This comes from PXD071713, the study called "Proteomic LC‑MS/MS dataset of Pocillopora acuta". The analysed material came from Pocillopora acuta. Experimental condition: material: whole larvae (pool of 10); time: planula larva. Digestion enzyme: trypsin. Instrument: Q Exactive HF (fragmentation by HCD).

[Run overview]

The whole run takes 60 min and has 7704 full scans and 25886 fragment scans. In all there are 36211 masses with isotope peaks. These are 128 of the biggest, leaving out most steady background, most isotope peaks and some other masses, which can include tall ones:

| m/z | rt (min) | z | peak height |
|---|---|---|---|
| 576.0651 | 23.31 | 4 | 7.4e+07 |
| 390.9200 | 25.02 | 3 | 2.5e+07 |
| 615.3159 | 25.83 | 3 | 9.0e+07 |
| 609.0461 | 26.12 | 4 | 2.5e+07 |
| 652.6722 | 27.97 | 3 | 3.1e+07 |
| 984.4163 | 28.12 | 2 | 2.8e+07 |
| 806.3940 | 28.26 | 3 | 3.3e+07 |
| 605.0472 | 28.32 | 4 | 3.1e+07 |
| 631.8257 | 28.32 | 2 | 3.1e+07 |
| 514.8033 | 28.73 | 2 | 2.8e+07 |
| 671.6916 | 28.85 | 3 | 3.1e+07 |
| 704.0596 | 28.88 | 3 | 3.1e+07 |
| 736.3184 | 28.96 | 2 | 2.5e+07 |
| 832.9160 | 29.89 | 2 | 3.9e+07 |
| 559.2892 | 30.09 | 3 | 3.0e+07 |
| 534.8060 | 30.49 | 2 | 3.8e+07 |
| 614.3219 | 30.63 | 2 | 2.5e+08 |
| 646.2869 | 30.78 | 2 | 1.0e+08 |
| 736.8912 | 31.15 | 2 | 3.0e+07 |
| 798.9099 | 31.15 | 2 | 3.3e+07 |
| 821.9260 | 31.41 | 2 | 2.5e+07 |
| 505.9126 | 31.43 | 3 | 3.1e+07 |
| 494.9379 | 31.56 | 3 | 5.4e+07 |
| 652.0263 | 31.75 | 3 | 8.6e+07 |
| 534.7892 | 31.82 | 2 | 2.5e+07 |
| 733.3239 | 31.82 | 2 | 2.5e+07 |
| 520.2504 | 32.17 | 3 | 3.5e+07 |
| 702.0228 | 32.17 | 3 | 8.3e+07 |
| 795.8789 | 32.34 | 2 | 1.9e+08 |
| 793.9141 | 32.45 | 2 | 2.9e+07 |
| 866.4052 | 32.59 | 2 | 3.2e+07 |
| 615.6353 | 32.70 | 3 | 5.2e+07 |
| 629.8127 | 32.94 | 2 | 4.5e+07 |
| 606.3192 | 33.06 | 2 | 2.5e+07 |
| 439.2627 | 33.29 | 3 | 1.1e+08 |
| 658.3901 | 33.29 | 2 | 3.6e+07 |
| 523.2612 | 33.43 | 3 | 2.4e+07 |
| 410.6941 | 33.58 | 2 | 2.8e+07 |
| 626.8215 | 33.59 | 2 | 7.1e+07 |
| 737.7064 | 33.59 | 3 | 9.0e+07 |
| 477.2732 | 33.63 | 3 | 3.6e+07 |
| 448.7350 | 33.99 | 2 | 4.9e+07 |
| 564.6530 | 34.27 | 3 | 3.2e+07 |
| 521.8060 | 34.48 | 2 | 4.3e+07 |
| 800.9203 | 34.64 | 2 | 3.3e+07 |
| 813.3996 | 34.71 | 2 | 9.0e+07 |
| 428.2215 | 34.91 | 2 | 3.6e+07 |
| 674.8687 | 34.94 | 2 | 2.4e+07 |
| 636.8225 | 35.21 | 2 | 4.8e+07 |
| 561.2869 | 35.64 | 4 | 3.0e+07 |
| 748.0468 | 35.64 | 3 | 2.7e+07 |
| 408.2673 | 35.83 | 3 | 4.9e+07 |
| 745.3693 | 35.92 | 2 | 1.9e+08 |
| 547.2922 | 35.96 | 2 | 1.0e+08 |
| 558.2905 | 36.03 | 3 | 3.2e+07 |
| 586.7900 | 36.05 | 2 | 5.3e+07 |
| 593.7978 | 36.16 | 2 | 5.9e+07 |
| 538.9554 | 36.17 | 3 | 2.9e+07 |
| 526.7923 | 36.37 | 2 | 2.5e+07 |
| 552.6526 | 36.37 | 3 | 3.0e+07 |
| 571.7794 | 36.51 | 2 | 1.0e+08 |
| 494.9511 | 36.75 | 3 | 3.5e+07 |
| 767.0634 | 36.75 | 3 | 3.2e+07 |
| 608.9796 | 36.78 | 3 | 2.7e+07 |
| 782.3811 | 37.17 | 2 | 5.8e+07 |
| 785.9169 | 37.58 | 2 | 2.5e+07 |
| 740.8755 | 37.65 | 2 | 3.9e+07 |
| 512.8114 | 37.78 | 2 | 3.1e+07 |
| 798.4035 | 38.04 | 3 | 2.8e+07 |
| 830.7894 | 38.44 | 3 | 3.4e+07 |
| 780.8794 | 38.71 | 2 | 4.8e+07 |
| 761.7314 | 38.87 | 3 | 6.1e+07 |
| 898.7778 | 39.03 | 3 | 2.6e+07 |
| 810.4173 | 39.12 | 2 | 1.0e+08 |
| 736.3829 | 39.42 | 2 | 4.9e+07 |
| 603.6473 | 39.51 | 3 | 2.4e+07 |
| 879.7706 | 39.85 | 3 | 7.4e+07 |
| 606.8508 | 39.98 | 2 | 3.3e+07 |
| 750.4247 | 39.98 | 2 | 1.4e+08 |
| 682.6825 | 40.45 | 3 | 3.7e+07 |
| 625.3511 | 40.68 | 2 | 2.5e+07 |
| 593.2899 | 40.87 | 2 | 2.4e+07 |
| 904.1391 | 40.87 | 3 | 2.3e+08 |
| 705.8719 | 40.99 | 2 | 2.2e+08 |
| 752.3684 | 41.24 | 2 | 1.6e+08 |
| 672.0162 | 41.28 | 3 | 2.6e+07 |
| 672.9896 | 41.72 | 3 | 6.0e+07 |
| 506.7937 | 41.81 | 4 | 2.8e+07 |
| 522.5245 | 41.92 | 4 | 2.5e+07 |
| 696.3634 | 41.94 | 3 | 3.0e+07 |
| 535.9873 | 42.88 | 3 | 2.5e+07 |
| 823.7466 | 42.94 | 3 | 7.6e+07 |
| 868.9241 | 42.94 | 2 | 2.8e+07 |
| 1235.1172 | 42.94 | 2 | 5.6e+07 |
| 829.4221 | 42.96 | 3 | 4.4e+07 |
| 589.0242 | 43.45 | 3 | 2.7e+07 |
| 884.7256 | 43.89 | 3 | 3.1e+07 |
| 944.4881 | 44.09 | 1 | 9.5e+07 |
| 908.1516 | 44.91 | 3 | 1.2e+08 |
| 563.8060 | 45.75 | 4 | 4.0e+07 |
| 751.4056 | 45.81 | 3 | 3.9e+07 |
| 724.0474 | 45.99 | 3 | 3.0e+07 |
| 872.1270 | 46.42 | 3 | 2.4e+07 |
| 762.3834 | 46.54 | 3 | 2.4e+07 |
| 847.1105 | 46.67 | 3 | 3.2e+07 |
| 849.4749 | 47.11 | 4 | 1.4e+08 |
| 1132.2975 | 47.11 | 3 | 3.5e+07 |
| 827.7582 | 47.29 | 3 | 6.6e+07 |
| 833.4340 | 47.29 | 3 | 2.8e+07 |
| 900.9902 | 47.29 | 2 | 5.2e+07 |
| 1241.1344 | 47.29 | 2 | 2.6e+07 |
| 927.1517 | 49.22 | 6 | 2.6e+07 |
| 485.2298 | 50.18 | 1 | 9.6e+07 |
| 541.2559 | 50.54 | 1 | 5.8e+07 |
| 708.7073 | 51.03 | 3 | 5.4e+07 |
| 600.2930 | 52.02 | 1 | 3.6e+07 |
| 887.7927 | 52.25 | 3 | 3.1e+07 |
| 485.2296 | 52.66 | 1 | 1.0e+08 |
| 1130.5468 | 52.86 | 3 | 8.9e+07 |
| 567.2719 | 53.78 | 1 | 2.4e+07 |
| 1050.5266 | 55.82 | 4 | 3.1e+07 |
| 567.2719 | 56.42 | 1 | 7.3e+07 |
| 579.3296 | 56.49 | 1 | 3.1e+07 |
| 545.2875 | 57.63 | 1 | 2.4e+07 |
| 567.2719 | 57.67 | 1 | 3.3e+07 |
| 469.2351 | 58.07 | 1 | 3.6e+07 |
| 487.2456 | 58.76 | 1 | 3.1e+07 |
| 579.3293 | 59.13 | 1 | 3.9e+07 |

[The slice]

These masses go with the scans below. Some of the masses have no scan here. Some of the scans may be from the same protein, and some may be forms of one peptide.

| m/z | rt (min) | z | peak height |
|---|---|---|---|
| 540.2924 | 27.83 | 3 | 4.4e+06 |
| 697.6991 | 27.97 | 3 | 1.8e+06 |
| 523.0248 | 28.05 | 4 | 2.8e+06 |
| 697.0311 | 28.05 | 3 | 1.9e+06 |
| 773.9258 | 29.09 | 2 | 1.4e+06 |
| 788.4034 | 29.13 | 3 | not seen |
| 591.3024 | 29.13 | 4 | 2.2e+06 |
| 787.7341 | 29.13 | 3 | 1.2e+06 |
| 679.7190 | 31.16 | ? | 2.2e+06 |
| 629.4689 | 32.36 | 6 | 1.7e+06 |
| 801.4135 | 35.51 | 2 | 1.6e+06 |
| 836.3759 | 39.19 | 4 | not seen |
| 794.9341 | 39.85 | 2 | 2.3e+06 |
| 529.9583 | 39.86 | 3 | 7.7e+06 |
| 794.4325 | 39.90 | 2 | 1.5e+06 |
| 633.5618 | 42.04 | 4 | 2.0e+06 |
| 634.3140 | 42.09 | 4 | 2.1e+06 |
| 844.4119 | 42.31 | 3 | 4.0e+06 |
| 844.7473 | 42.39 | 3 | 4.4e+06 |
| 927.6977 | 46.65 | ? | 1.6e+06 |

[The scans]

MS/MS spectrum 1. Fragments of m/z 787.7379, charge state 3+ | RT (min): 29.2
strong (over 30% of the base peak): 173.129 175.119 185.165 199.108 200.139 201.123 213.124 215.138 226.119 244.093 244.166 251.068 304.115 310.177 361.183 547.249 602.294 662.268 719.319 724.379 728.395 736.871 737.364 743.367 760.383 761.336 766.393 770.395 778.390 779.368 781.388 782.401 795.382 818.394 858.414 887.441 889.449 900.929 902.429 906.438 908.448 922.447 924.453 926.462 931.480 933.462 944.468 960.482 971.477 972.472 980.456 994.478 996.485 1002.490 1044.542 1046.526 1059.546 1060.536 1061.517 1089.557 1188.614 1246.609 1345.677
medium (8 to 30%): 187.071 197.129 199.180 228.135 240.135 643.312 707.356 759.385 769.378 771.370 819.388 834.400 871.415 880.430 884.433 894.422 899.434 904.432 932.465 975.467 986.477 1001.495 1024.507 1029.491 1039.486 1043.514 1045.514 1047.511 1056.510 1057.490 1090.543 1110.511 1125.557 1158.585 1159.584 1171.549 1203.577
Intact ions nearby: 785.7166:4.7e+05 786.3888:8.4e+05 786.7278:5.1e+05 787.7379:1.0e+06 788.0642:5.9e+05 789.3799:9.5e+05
Proposed peptides:
#1 VGLTFKNEPNCVVAKVDADGER: 90%
Assignments:
m/z 175.119: y1+
m/z 244.093: int ADG
m/z 361.183: y3+
m/z 547.249: y5+
m/z 602.294: b11++
m/z 643.312: b12-NH3++
m/z 662.268: y6+
m/z 736.871: b14++
m/z 761.336: y7+
m/z 858.414: y16++
m/z 871.415: y8-H2O+
m/z 889.449: y8+
m/z 922.447: y17++
m/z 960.482: y9+
m/z 1046.526: y19++
m/z 1059.546: y10+
m/z 1203.577: b11+

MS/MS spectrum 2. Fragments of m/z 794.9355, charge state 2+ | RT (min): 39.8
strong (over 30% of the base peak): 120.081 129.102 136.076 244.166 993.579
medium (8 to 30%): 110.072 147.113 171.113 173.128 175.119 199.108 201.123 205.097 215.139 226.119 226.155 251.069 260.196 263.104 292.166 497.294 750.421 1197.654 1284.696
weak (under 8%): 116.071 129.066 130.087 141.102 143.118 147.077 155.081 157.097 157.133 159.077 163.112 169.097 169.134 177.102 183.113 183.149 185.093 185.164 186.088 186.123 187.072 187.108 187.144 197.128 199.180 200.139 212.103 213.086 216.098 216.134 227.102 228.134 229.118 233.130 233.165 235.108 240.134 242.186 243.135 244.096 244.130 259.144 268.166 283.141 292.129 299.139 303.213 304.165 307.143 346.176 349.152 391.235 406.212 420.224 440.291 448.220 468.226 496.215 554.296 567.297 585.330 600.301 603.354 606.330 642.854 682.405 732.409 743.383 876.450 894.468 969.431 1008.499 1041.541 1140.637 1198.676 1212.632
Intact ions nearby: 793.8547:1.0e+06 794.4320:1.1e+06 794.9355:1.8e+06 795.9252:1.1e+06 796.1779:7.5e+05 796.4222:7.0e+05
Proposed peptides:
#1 FGVSGFPTLKYFPK picked at isotope +1: 99%
Assignments:
m/z 120.081: Imm-F
m/z 129.102: y1-H2O+
m/z 130.087: y1-NH3+
m/z 136.076: Imm-Y
m/z 147.113: y1+
m/z 177.102: a2+
m/z 205.097: b2+
m/z 226.119: int GVS-H2O
m/z 226.155: y2-H2O+
m/z 244.130: int GVS
m/z 244.166: y2+
m/z 292.129: int SGF
m/z 304.165: b3+
m/z 346.176: int FPT
m/z 391.235: y3+
m/z 420.224: a5+
m/z 448.220: b5+
m/z 497.294: y8++
m/z 554.296: y4+
m/z 603.354: int PTLKY
m/z 642.854: y11++
m/z 750.421: int PTLKYF
m/z 993.579: y8+
m/z 1140.637: y9+
m/z 1284.696: y11+

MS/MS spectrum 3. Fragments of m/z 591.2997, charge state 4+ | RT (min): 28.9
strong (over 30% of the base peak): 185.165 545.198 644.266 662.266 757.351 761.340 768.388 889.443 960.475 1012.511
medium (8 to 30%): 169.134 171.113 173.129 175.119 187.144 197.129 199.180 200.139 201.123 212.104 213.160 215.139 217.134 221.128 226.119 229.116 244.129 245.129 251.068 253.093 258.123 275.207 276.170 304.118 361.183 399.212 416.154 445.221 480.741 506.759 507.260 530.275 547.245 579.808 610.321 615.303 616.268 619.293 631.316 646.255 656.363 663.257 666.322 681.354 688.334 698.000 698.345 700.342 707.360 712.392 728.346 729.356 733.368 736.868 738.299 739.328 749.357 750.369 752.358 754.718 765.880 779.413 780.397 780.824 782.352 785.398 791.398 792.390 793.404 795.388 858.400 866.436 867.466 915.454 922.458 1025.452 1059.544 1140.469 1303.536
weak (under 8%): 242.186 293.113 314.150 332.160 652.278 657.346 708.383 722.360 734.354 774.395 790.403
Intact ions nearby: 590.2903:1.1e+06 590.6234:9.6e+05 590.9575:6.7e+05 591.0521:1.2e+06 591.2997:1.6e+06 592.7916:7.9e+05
Proposed peptides:
#1 VGLTFKNEPNCVVAKVDADGER picked at isotope +1: 80%
#2 VGLTFKN[+0.9840]EPNCVVAKVDADGER: 5%
Deamidation and a 13C precursor both add about 1 Da.
Assignments, assuming the first:
m/z 175.119: y1+
m/z 242.186: a3+
m/z 361.183: y3+
m/z 445.221: y8++
m/z 480.741: y9++
m/z 530.275: y10++
m/z 547.245: y5+
m/z 579.808: y11++
m/z 615.303: y17+++
m/z 631.316: y12++
m/z 644.266: y6-H2O+
m/z 662.266: y6+
m/z 688.334: y13++
m/z 698.000: y19+++
m/z 728.346: y14-NH3++
m/z 754.718: y21+++
m/z 761.340: y7+
m/z 858.400: y16++
m/z 889.443: y8+
m/z 922.458: y17++
m/z 960.475: y9+
m/z 1059.544: y10+

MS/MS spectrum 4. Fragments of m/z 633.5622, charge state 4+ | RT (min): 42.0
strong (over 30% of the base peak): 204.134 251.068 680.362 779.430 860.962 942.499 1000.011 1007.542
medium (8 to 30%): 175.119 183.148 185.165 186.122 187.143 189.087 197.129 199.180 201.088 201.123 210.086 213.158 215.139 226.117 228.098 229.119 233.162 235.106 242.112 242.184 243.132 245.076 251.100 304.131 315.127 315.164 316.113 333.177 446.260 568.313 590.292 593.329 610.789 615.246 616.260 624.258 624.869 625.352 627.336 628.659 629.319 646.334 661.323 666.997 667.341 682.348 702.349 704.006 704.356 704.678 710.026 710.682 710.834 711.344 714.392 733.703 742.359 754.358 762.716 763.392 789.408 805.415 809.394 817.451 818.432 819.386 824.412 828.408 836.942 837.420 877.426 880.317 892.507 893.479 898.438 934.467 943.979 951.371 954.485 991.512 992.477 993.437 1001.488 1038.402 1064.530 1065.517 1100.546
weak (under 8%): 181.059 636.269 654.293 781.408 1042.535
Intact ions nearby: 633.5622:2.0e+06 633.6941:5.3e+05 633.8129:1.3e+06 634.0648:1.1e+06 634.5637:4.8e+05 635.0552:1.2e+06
Proposed peptides:
#1 GSTSAEDYSGGRDIKDLVSFIEGK: 99%
Assignments:
m/z 185.165: int LV-CO
m/z 186.122: y2-H2O+
m/z 189.087: int ST
m/z 201.088: int AE
m/z 201.123: int DI-CO
m/z 204.134: y2+
m/z 213.158: int LV
m/z 215.139: int IE-CO
m/z 228.098: b3-H2O+
m/z 229.119: int DI
m/z 235.106: int SF
m/z 242.184: int IK
m/z 243.132: int IE
m/z 245.076: int ED
m/z 315.127: b4-H2O+
m/z 315.164: y3-H2O+
m/z 316.113: int AED
m/z 333.177: y3+
m/z 446.260: y4+
m/z 568.313: y10++
m/z 593.329: y5+
m/z 624.869: y11++
m/z 628.659: y17+++
m/z 680.362: y6+
m/z 710.026: y19+++
m/z 762.716: y21+++
m/z 779.430: y7+
m/z 817.451: y15++
m/z 860.962: y16++
m/z 892.507: y8+
m/z 942.499: y17++
m/z 991.512: y18-NH3++
m/z 1000.011: y18++
m/z 1007.542: y9+
m/z 1064.530: y19++

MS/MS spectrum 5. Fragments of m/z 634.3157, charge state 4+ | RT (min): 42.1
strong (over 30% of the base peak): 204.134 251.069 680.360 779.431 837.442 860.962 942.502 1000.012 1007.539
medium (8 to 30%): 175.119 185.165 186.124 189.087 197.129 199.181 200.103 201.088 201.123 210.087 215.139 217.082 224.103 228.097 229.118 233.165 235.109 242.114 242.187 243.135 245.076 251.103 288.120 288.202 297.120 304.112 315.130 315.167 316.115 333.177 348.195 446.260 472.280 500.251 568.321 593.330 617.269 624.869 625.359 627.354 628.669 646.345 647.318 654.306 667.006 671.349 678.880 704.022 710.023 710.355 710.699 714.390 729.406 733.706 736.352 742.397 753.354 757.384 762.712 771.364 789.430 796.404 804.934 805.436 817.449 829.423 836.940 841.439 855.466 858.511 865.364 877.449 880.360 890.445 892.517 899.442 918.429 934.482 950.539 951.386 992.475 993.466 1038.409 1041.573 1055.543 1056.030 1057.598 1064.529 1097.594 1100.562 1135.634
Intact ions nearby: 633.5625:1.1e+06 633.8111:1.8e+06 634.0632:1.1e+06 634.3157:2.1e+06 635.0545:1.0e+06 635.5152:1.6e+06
Proposed peptides:
#1 GSTSAEDYSGGRDIKDLVSFIEGK picked at isotope +3: 99%
Assignments:
m/z 186.124: y2-H2O+
m/z 189.087: int ST
m/z 201.088: int AE
m/z 201.123: int DI-CO
m/z 204.134: y2+
m/z 215.139: int IE-CO
m/z 217.082: int ED-CO
m/z 228.097: b3-H2O+
m/z 229.118: int DI
m/z 235.109: int SF
m/z 242.187: int IK
m/z 243.135: int IE
m/z 245.076: int ED
m/z 251.103: int YS
m/z 288.120: int SAE
m/z 315.130: b4-H2O+
m/z 315.167: y3-H2O+
m/z 316.115: int AED
m/z 333.177: y3+
m/z 348.195: int SFI
m/z 446.260: y4+
m/z 568.321: y10++
m/z 593.330: y5+
m/z 624.869: y11++
m/z 628.669: y17+++
m/z 667.006: y18+++
m/z 680.360: y6+
m/z 710.023: y19+++
m/z 710.355: y19+++ isotope
m/z 733.706: y20+++
m/z 762.712: y21+++
m/z 779.431: y7+
m/z 796.404: y22+++
m/z 817.449: y15++
m/z 860.962: y16++
m/z 892.517: y8+
m/z 942.502: y17++
m/z 1000.012: y18++
m/z 1007.539: y9+
m/z 1056.030: y19-NH3++
m/z 1064.529: y19++
m/z 1135.634: y10+

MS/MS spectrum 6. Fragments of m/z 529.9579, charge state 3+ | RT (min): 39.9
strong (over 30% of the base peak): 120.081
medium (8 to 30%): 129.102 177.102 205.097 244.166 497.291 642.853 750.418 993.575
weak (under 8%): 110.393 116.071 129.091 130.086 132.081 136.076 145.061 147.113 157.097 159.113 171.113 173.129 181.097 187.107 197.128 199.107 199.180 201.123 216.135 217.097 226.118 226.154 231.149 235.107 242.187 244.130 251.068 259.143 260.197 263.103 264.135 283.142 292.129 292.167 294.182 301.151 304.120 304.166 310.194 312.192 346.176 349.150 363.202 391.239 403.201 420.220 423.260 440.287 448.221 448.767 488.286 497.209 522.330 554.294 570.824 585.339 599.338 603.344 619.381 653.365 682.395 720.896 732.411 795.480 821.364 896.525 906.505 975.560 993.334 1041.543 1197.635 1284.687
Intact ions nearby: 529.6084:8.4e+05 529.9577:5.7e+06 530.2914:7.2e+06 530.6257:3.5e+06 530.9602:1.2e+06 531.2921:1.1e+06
Proposed peptides:
#1 FGVSGFPTLKYFPK: 99%
Assignments:
m/z 120.081: Imm-F
m/z 129.102: y1-H2O+
m/z 130.086: y1-NH3+
m/z 136.076: Imm-Y
m/z 145.061: int SG
m/z 147.113: y1+
m/z 157.097: int GV
m/z 159.113: int VS-CO
m/z 171.113: int PT-CO
m/z 177.102: a2+
m/z 181.097: int PT-H2O
m/z 187.107: int VS
m/z 199.107: int PT
m/z 205.097: b2+
m/z 226.118: int GVS-H2O
m/z 226.154: y2-H2O+
m/z 242.187: int LK
m/z 244.130: int GVS
m/z 244.166: y2+
m/z 292.129: int SGF
m/z 292.167: int KY
m/z 294.182: int PTL-H2O
m/z 301.151: int GVSG
m/z 304.166: b3+
m/z 312.192: int PTL
m/z 346.176: int FPT
m/z 391.239: y3+
m/z 403.201: int GFPT
m/z 440.287: int PTLK
m/z 448.221: b5+
m/z 448.767: y7++
m/z 488.286: y8-H2O++
m/z 497.291: y8++
m/z 554.294: y4+
m/z 570.824: y9++
m/z 599.338: y10++
m/z 642.853: y11++
m/z 682.395: y5+
m/z 720.896: y13++
m/z 750.418: int PTLKYF
m/z 795.480: y6+
m/z 896.525: y7+
m/z 975.560: y8-H2O+
m/z 993.575: y8+
m/z 1197.635: b11+
m/z 1284.687: y11+

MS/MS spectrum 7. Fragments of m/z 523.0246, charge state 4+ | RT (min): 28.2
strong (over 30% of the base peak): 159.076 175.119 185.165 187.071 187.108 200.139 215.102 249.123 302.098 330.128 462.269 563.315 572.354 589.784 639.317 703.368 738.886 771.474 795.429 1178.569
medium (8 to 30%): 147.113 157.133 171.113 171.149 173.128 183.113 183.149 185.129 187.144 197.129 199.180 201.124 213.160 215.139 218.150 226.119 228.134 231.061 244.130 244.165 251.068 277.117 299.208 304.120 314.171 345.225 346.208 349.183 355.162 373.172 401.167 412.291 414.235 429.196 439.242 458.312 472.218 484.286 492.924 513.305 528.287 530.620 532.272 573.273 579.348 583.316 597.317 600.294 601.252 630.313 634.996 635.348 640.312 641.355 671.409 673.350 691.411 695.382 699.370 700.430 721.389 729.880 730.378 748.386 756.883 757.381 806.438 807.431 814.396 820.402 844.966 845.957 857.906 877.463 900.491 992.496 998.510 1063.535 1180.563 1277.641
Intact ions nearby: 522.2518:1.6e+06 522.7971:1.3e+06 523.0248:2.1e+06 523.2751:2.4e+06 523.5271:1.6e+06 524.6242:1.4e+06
Proposed peptides:
#1 ADDVVIAKVDADADKTLSSR: 99%
Assignments:
m/z 157.133: int IA-CO
m/z 159.076: a2+
m/z 173.128: int LS-CO
m/z 175.119: y1+
m/z 183.113: int LS-H2O
m/z 185.129: int IA
m/z 185.165: int VI-CO
m/z 187.071: b2+
m/z 187.108: int DV-CO
m/z 187.144: int TL-CO
m/z 197.129: int TL-H2O
m/z 200.139: int AK
m/z 201.124: int LS
m/z 213.160: int VI
m/z 215.102: int DV
m/z 215.139: int TL
m/z 231.061: int DD
m/z 244.130: int DK
m/z 299.208: int AKV
m/z 302.098: b3+
m/z 314.171: int DVV
m/z 330.128: int DDV
m/z 346.208: y6++
m/z 349.183: y3+
m/z 373.172: a4+
m/z 401.167: b4+
m/z 412.291: int VIAK
m/z 414.235: int AKVD
m/z 429.196: int DDVV
m/z 439.242: y8++
m/z 462.269: y4+
m/z 492.924: y14+++
m/z 530.620: y15+++
m/z 532.272: y10++
m/z 563.315: y5+
m/z 589.784: y11++
m/z 630.313: y12-H2O++
m/z 639.317: y12++
m/z 673.350: y19+++
m/z 691.411: y6+
m/z 703.368: y13++
m/z 729.880: y14-H2O++
m/z 730.378: y14-NH3++
m/z 738.886: y14++
m/z 795.429: y15++
m/z 806.438: y7+
m/z 844.966: y16++
m/z 877.463: y8+
m/z 992.496: y9+
m/z 1063.535: y10+
m/z 1178.569: y11+
m/z 1277.641: y12+

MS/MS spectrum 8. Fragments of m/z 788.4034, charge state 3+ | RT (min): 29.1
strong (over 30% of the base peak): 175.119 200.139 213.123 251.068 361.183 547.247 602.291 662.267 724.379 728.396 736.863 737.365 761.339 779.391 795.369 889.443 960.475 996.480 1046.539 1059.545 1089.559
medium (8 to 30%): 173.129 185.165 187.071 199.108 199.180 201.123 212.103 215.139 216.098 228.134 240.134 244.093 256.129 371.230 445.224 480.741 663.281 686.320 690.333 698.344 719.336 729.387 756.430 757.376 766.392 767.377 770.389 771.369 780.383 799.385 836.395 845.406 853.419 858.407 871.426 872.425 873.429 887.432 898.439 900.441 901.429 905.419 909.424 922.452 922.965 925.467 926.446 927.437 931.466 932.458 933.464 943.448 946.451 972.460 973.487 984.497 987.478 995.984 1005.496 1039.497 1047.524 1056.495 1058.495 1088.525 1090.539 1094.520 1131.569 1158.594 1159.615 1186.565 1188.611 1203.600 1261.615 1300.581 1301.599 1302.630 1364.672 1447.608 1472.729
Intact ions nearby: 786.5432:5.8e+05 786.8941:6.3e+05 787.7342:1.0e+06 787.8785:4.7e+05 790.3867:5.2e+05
Proposed peptides:
#1 VGLTFKNEPNCVVAKVDADGER picked at isotope +2: 90%
Assignments:
m/z 175.119: y1+
m/z 244.093: int ADG
m/z 361.183: y3+
m/z 371.230: b4+
m/z 445.224: y8++
m/z 480.741: y9++
m/z 547.247: y5+
m/z 602.291: b11++
m/z 662.267: y6+
m/z 736.863: y14++
m/z 737.365: y14++ isotope
m/z 761.339: y7+
m/z 858.407: y16++
m/z 871.426: y8-H2O+
m/z 872.425: y8-NH3+
m/z 873.429: y8-NH3+ isotope
m/z 889.443: y8+
m/z 922.452: y17++
m/z 943.448: y9-NH3+
m/z 960.475: y9+
m/z 987.478: y18-NH3++
m/z 995.984: y18++
m/z 996.480: y18++ isotope
m/z 1059.545: y10+
m/z 1094.520: y20-NH3++
m/z 1131.569: y21++
m/z 1158.594: y11+
m/z 1186.565: b11-NH3+
m/z 1203.600: b11+
m/z 1261.615: y12+
m/z 1302.630: b12+
m/z 1472.729: b14+

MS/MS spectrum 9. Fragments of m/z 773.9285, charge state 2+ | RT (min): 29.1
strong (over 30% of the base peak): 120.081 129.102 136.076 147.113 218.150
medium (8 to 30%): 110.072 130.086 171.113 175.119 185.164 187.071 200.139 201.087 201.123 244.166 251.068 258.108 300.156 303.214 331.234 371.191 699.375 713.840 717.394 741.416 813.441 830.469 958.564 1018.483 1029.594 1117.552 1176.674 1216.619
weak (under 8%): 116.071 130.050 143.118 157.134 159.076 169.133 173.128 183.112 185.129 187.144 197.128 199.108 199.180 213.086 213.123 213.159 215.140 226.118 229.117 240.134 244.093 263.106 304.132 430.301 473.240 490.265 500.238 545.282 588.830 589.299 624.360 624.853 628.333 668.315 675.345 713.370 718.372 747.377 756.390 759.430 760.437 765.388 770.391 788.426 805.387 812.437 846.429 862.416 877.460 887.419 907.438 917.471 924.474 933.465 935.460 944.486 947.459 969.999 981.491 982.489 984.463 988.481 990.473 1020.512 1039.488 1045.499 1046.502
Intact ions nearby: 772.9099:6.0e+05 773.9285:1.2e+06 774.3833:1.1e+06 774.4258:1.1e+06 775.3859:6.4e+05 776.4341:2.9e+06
Proposed peptides:
#1 LGEAFAKADDVVIAK: 99%
Assignments:
m/z 120.081: Imm-F
m/z 129.102: y1-H2O+
m/z 130.086: y1-NH3+
m/z 143.118: a2+
m/z 147.113: y1+
m/z 171.113: b2+
m/z 200.139: y2-H2O+
m/z 201.123: y2-NH3+
m/z 218.150: y2+
m/z 258.108: int GEA
m/z 300.156: b3+
m/z 331.234: y3+
m/z 371.191: b4+
m/z 430.301: y4+
m/z 588.830: y11++
m/z 589.299: b6+
m/z 624.360: y12++
m/z 699.375: b7-H2O+
m/z 717.394: b7+
m/z 741.416: y7-H2O+
m/z 759.430: y7+
m/z 760.437: a8+
m/z 788.426: b8+
m/z 813.441: y8-NH3+
m/z 830.469: y8+
m/z 958.564: y9+
m/z 1018.483: b10+
m/z 1029.594: y10+
m/z 1117.552: b11+
m/z 1176.674: y11+
m/z 1216.619: b12+

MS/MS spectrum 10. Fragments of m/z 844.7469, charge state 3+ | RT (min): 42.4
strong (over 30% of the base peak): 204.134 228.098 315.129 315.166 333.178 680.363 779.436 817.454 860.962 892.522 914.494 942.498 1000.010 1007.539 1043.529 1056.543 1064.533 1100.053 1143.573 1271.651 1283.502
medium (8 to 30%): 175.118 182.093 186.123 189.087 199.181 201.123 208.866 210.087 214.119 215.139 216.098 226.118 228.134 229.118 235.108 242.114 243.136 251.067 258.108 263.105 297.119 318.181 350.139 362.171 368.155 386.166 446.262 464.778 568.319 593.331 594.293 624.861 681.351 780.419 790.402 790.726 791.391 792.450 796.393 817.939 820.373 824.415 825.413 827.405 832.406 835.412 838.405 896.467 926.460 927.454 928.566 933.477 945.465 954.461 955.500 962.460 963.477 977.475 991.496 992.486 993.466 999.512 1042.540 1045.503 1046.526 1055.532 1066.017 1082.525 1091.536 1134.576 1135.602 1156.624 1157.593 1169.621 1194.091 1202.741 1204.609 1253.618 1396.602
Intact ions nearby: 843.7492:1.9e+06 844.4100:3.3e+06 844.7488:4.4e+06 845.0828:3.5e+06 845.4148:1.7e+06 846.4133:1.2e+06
Proposed peptides:
#1 GSTSAEDYSGGRDIKDLVSFIEGK picked at isotope +1: 99%
Assignments:
m/z 186.123: y2-H2O+
m/z 189.087: int ST
m/z 201.123: int DI-CO
m/z 204.134: y2+
m/z 215.139: int IE-CO
m/z 228.098: b3-H2O+
m/z 229.118: int DI
m/z 235.108: int SF
m/z 243.136: int IE
m/z 315.129: b4-H2O+
m/z 315.166: y3-H2O+
m/z 333.178: y3+
m/z 386.166: b5-H2O+
m/z 446.262: y4+
m/z 568.319: y10++
m/z 593.331: y5+
m/z 624.861: y11++
m/z 680.363: y6+
m/z 779.436: y7+
m/z 780.419: y14-NH3++
m/z 796.393: y22+++
m/z 817.454: y15++
m/z 820.373: b16++
m/z 825.413: y23+++
m/z 838.405: precursor-H2O+++
m/z 860.962: y16++
m/z 892.522: y8+
m/z 933.477: y17-H2O++
m/z 942.498: y17++
m/z 991.496: y18-NH3++
m/z 1000.010: y18++
m/z 1007.539: y9+
m/z 1055.532: y19-H2O++
m/z 1064.533: y19++
m/z 1091.536: b21-NH3++
m/z 1100.053: b21++
m/z 1134.576: y21-H2O++
m/z 1143.573: y21++
m/z 1194.091: y22++
m/z 1283.502: b13+
m/z 1396.602: b14+

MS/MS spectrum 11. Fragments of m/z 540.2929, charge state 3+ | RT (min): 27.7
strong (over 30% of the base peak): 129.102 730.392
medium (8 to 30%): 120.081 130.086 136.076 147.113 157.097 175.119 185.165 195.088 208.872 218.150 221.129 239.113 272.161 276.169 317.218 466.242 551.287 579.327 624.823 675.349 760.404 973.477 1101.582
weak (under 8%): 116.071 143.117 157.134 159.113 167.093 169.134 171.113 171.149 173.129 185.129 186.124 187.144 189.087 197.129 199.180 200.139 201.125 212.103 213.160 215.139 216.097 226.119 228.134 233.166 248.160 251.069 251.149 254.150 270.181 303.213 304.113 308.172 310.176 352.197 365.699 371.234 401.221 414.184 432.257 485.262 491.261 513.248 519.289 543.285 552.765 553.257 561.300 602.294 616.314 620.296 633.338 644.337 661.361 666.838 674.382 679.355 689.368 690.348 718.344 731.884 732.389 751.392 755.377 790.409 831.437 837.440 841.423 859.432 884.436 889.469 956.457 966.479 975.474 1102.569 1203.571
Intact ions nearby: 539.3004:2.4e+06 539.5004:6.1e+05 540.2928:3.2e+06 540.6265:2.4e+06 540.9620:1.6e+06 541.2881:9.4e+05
Relative to scan 1, this peptide measures about 742.34 Da lighter. Shared peaks include that scan's b11+ and b11++. Moved by the same mass, divided by the ion's charge: that scan's y8+ to 147.113 (y1+ here), y9+ to 218.150 (y2+ here), y10+ to 317.218 (y3+ here), y17++ to 551.287 (y10++ here), y19++ to 675.349 (y12++ here).
Proposed peptides:
#1 VGLTFKNEPNCVVAK: 90%
Assignments:
m/z 120.081: Imm-F
m/z 129.102: a2+
m/z 130.086: y1-NH3+
m/z 143.117: int GL-CO
m/z 147.113: y1+
m/z 157.097: b2+
m/z 159.113: y3++
m/z 171.113: int GL
m/z 187.144: int LT-CO
m/z 197.129: int LT-H2O
m/z 200.139: y2-H2O+
m/z 201.125: y2-NH3+
m/z 212.103: int PN
m/z 215.139: int LT
m/z 218.150: y2+
m/z 254.150: int GLT-H2O
m/z 270.181: b3+
m/z 272.161: int GLT
m/z 276.169: int FK
m/z 317.218: y3+
m/z 365.699: y7++
m/z 491.261: int TFKN
m/z 513.248: int PNCVV
m/z 551.287: y10++
m/z 602.294: b11++
m/z 616.314: y6-NH3+
m/z 624.823: y11++
m/z 633.338: y6+
m/z 666.838: y12-NH3++
m/z 675.349: y12++
m/z 730.392: y7+
m/z 731.884: y13++
m/z 732.389: y13++ isotope
m/z 751.392: y14-H2O++
m/z 760.404: y14++
m/z 841.423: y8-H2O+
m/z 859.432: y8+
m/z 889.469: b8+
m/z 956.457: y9-NH3+
m/z 973.477: y9+
m/z 1101.582: y10+
m/z 1203.571: b11+

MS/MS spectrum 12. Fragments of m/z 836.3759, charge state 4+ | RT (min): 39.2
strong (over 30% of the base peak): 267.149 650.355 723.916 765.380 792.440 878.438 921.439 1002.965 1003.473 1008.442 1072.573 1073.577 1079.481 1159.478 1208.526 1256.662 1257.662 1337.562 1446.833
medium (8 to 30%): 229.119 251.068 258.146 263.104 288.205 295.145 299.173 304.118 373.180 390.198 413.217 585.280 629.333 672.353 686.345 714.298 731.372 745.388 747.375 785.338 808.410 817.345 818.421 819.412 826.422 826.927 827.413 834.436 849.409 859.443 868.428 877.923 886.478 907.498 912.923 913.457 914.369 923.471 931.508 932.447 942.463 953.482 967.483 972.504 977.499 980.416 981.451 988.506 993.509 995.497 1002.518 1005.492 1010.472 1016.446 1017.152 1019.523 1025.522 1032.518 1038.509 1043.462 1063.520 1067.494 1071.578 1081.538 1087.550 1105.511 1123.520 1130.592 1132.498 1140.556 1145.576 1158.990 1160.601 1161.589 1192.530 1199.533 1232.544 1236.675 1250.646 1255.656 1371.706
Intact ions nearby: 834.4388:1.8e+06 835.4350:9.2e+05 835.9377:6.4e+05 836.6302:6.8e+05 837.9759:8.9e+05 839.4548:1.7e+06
Proposed peptides:
#1 FFPRDSEEAEEYSGGRSEQDFIDFLNEK picked at isotope +1: 99%
Assignments:
m/z 258.146: y2-H2O+
m/z 267.149: a2+
m/z 295.145: b2+
m/z 390.198: y3+
m/z 650.355: y5+
m/z 747.375: y6-H2O+
m/z 765.380: y6+
m/z 785.338: b13-H2O++
m/z 849.409: y14++
m/z 877.923: y15++
m/z 912.923: y16-NH3++
m/z 921.439: y16++
m/z 1002.965: y17++
m/z 1003.473: y17++ isotope
m/z 1008.442: b8+
m/z 1016.446: y26+++
m/z 1025.522: y8+
m/z 1067.494: y18++
m/z 1079.481: b9+
m/z 1123.520: y9-NH3+
m/z 1140.556: y9+
m/z 1158.990: b20++
m/z 1208.526: b10+
m/z 1337.562: b11+

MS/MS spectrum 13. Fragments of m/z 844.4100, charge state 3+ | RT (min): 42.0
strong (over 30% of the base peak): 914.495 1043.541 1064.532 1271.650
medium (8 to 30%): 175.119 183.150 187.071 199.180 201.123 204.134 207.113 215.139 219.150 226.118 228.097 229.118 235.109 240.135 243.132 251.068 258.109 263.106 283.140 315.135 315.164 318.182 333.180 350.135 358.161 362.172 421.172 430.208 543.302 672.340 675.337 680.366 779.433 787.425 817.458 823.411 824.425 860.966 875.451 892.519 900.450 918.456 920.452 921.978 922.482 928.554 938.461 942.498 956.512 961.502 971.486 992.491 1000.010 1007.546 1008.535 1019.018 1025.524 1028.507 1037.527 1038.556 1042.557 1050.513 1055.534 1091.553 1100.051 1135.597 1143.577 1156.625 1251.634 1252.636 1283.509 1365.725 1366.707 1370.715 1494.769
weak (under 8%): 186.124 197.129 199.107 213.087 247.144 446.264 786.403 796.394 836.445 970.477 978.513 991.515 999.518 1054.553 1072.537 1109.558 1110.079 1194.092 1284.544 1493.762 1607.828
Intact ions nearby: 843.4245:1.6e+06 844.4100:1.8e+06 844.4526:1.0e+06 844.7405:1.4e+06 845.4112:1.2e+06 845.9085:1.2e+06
Same neutral mass as scan 4, at another charge and at about the same time. Recurring here: scan 4's y7+, y8+, y9+, y15++, y16++, y17++, y18++ and y19++.
Proposed peptides:
#1 GSTSAEDYSGGRDIKDLVSFIEGK: 99%
Assignments:
m/z 186.124: y2-H2O+
m/z 204.134: y2+
m/z 228.097: b3-H2O+
m/z 315.135: b4-H2O+
m/z 315.164: y3-H2O+
m/z 333.180: y3+
m/z 446.264: y4+
m/z 680.366: y6+
m/z 779.433: y7+
m/z 796.394: y22+++
m/z 817.458: y15++
m/z 860.966: y16++
m/z 892.519: y8+
m/z 942.498: y17++
m/z 991.515: y18-NH3++
m/z 1000.010: y18++
m/z 1007.546: y9+
m/z 1055.534: y19-H2O++
m/z 1064.532: y19++
m/z 1091.553: y20-NH3++
m/z 1100.051: b21++
m/z 1143.577: y21++
m/z 1194.092: y22++
m/z 1283.509: b13+

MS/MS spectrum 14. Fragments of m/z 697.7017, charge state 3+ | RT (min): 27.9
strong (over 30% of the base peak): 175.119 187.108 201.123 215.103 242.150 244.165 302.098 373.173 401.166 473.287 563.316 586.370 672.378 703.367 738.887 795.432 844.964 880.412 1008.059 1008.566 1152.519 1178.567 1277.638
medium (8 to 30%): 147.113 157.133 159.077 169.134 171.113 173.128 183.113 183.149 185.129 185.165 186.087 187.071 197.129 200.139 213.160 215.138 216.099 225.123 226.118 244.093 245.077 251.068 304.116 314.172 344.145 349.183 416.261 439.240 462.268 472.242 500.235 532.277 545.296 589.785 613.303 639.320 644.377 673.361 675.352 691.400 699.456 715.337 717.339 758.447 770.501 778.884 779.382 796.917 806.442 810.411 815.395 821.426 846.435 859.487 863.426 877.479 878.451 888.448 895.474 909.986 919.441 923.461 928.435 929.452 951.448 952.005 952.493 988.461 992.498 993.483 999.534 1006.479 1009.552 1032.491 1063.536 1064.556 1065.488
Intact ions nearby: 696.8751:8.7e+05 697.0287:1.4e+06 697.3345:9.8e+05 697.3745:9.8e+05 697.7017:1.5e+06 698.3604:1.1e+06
Proposed peptides:
#1 ADDVVIAKVDADADKTLSSR picked at isotope +2: 99%
Assignments:
m/z 159.077: a2+
m/z 175.119: y1+
m/z 187.071: b2+
m/z 302.098: b3+
m/z 314.172: int DVV
m/z 349.183: y3+
m/z 373.173: a4+
m/z 401.166: b4+
m/z 439.240: y8++
m/z 462.268: y4+
m/z 472.242: a5+
m/z 500.235: b5+
m/z 532.277: y10++
m/z 563.316: y5+
m/z 589.785: y11++
m/z 639.320: y12++
m/z 703.367: y13++
m/z 738.887: y14++
m/z 795.432: y15++
m/z 806.442: y7+
m/z 844.964: y16++
m/z 877.479: y8+
m/z 952.005: y18++
m/z 992.498: y9+
m/z 1063.536: y10+
m/z 1178.567: y11+
m/z 1277.638: y12+

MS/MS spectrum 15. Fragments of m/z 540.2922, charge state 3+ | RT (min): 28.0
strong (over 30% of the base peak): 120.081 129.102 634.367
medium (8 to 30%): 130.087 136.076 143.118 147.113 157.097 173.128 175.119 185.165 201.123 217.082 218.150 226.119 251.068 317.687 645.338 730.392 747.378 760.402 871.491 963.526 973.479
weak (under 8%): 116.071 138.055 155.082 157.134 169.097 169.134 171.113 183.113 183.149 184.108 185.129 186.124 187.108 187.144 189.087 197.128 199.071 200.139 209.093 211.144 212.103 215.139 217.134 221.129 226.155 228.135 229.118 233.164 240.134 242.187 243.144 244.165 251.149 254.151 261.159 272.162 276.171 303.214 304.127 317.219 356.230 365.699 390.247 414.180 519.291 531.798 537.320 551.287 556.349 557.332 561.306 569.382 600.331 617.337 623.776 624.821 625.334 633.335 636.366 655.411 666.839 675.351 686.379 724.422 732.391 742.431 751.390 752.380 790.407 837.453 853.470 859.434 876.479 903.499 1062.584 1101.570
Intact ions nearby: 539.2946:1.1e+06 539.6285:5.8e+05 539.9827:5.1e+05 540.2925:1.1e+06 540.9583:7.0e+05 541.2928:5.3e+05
Same precursor as scan 11 and at about the same time. The peaks in common include scan 11's y7++, y8+, y9+, y10+, y10++, y11++, y12++ and y14++.
Proposed peptides:
#1 VGLTFKNEPNCVVAK: 90%
Assignments:
m/z 120.081: Imm-F
m/z 129.102: a2+
m/z 130.087: y1-NH3+
m/z 147.113: y1+
m/z 157.097: b2+
m/z 200.139: y2-H2O+
m/z 201.123: y2-NH3+
m/z 218.150: y2+
m/z 242.187: a3+
m/z 254.151: int GLT-H2O
m/z 272.162: int GLT
m/z 317.219: y3+
m/z 365.699: y7++
m/z 414.180: int PNCV
m/z 519.291: y5+
m/z 551.287: y10++
m/z 624.821: y11++
m/z 633.335: y6+
m/z 666.839: y12-NH3++
m/z 675.351: y12++
m/z 730.392: y7+
m/z 742.431: b7-H2O+
m/z 751.390: y14-H2O++
m/z 760.402: y14++
m/z 859.434: y8+
m/z 973.479: y9+
m/z 1101.570: y10+
Apparently also in the isolation window: NKITVVSEIPFSKR (3+), giving y1+ 175.119, b2+ 243.144, y2+ 303.214, b3+ 356.230, y3+ 390.247, y5+ 634.367, b6+ 655.411, b8+ 871.491, y8+ 963.526

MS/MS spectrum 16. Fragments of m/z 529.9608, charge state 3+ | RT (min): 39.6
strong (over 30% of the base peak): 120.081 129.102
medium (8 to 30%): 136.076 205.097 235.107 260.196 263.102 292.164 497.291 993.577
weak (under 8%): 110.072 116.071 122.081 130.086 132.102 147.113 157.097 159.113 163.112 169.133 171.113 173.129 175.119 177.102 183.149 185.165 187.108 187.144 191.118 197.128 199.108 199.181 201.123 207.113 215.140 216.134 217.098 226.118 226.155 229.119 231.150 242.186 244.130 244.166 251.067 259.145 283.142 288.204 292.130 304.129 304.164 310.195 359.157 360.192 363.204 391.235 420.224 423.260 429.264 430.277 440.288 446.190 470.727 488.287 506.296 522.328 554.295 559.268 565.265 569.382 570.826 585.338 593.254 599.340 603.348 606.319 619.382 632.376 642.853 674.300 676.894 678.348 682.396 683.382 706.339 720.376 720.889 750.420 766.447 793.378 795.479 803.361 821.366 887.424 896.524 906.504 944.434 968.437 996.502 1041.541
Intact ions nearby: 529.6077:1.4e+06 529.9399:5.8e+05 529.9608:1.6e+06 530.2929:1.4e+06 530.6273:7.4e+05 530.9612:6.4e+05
Same precursor as scan 6 and at about the same time. Shared peaks include scan 6's y6+, y7+, y8+, y8++, y9++, y10++, y11++ and y13++.
Proposed peptides:
#1 FGVSGFPTLKYFPK: 90%
Assignments:
m/z 120.081: Imm-F
m/z 129.102: y1-H2O+
m/z 130.086: y1-NH3+
m/z 136.076: Imm-Y
m/z 147.113: y1+
m/z 157.097: int GV
m/z 159.113: int VS-CO
m/z 171.113: int PT-CO
m/z 177.102: a2+
m/z 187.108: int VS
m/z 187.144: int TL-CO
m/z 197.128: int TL-H2O
m/z 199.108: int PT
m/z 205.097: b2+
m/z 215.140: int TL
m/z 226.118: int GVS-H2O
m/z 226.155: y2-H2O+
m/z 242.186: int LK
m/z 244.130: int GVS
m/z 244.166: y2+
m/z 292.130: int SGF
m/z 292.164: int KY
m/z 304.164: b3+
m/z 391.235: y3+
m/z 440.288: int PTLK
m/z 488.287: y8-H2O++
m/z 497.291: y8++
m/z 506.296: int TLKY
m/z 554.295: y4+
m/z 570.826: y9++
m/z 599.340: y10++
m/z 603.348: int PTLKY
m/z 642.853: y11++
m/z 682.396: y5+
m/z 683.382: y12-H2O++
m/z 720.889: y13++
m/z 750.420: int PTLKYF
m/z 793.378: b8+
m/z 795.479: y6+
m/z 896.524: y7+
m/z 993.577: y8+

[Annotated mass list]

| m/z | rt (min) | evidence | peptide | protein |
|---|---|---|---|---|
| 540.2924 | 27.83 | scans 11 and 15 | VGLTFKNEPNCVVAK | protein disulfide-isomerase (A0A3M6V013) |
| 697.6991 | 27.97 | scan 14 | ADDVVIAKVDADADKTLSSR picked at isotope +2 | protein disulfide-isomerase (A0A3M6V013) |
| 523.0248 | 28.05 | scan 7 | ADDVVIAKVDADADKTLSSR | protein disulfide-isomerase (A0A3M6V013) |
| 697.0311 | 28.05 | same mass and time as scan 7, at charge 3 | ADDVVIAKVDADADKTLSSR | protein disulfide-isomerase (A0A3M6V013) |
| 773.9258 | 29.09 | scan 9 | LGEAFAKADDVVIAK | protein disulfide-isomerase (A0A3M6V013) |
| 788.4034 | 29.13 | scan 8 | VGLTFKNEPNCVVAKVDADGER picked at isotope +2 | protein disulfide-isomerase (A0A3M6V013) |
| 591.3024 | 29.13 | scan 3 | VGLTFKNEPNCVVAKVDADGER picked at isotope +1 (uncertain) | protein disulfide-isomerase (A0A3M6V013) |
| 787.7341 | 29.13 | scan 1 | VGLTFKNEPNCVVAKVDADGER | protein disulfide-isomerase (A0A3M6V013) |
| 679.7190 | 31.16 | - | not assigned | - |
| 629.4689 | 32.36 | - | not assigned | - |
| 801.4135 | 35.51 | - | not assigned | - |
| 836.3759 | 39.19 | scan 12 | FFPRDSEEAEEYSGGRSEQDFIDFLNEK picked at isotope +1 | protein disulfide-isomerase (A0A3M6V013) |
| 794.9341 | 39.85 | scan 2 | FGVSGFPTLKYFPK picked at isotope +1 | protein disulfide-isomerase (A0A3M6V013) |
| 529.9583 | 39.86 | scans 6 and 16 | FGVSGFPTLKYFPK | protein disulfide-isomerase (A0A3M6V013) |
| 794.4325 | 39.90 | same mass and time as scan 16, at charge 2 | FGVSGFPTLKYFPK | protein disulfide-isomerase (A0A3M6V013) |
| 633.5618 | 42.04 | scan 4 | GSTSAEDYSGGRDIKDLVSFIEGK | protein disulfide-isomerase (A0A3M6V013) |
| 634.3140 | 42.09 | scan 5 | GSTSAEDYSGGRDIKDLVSFIEGK picked at isotope +3 | protein disulfide-isomerase (A0A3M6V013) |
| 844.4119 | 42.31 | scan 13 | GSTSAEDYSGGRDIKDLVSFIEGK | protein disulfide-isomerase (A0A3M6V013) |
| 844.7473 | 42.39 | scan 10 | GSTSAEDYSGGRDIKDLVSFIEGK picked at isotope +1 | protein disulfide-isomerase (A0A3M6V013) |
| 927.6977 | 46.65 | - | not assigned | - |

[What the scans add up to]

- Scans 1, 2, 3, 4, 5, 6, 7, 8, 9, 10, 11, 12, 13, 14, 15 and 16: 7 peptides of protein disulfide-isomerase (pdam_00007731, A0A3M6V013, Pocillopora damicornis). These scans cover residues 61-125, 180-201 and 217-244 of its 331 residues.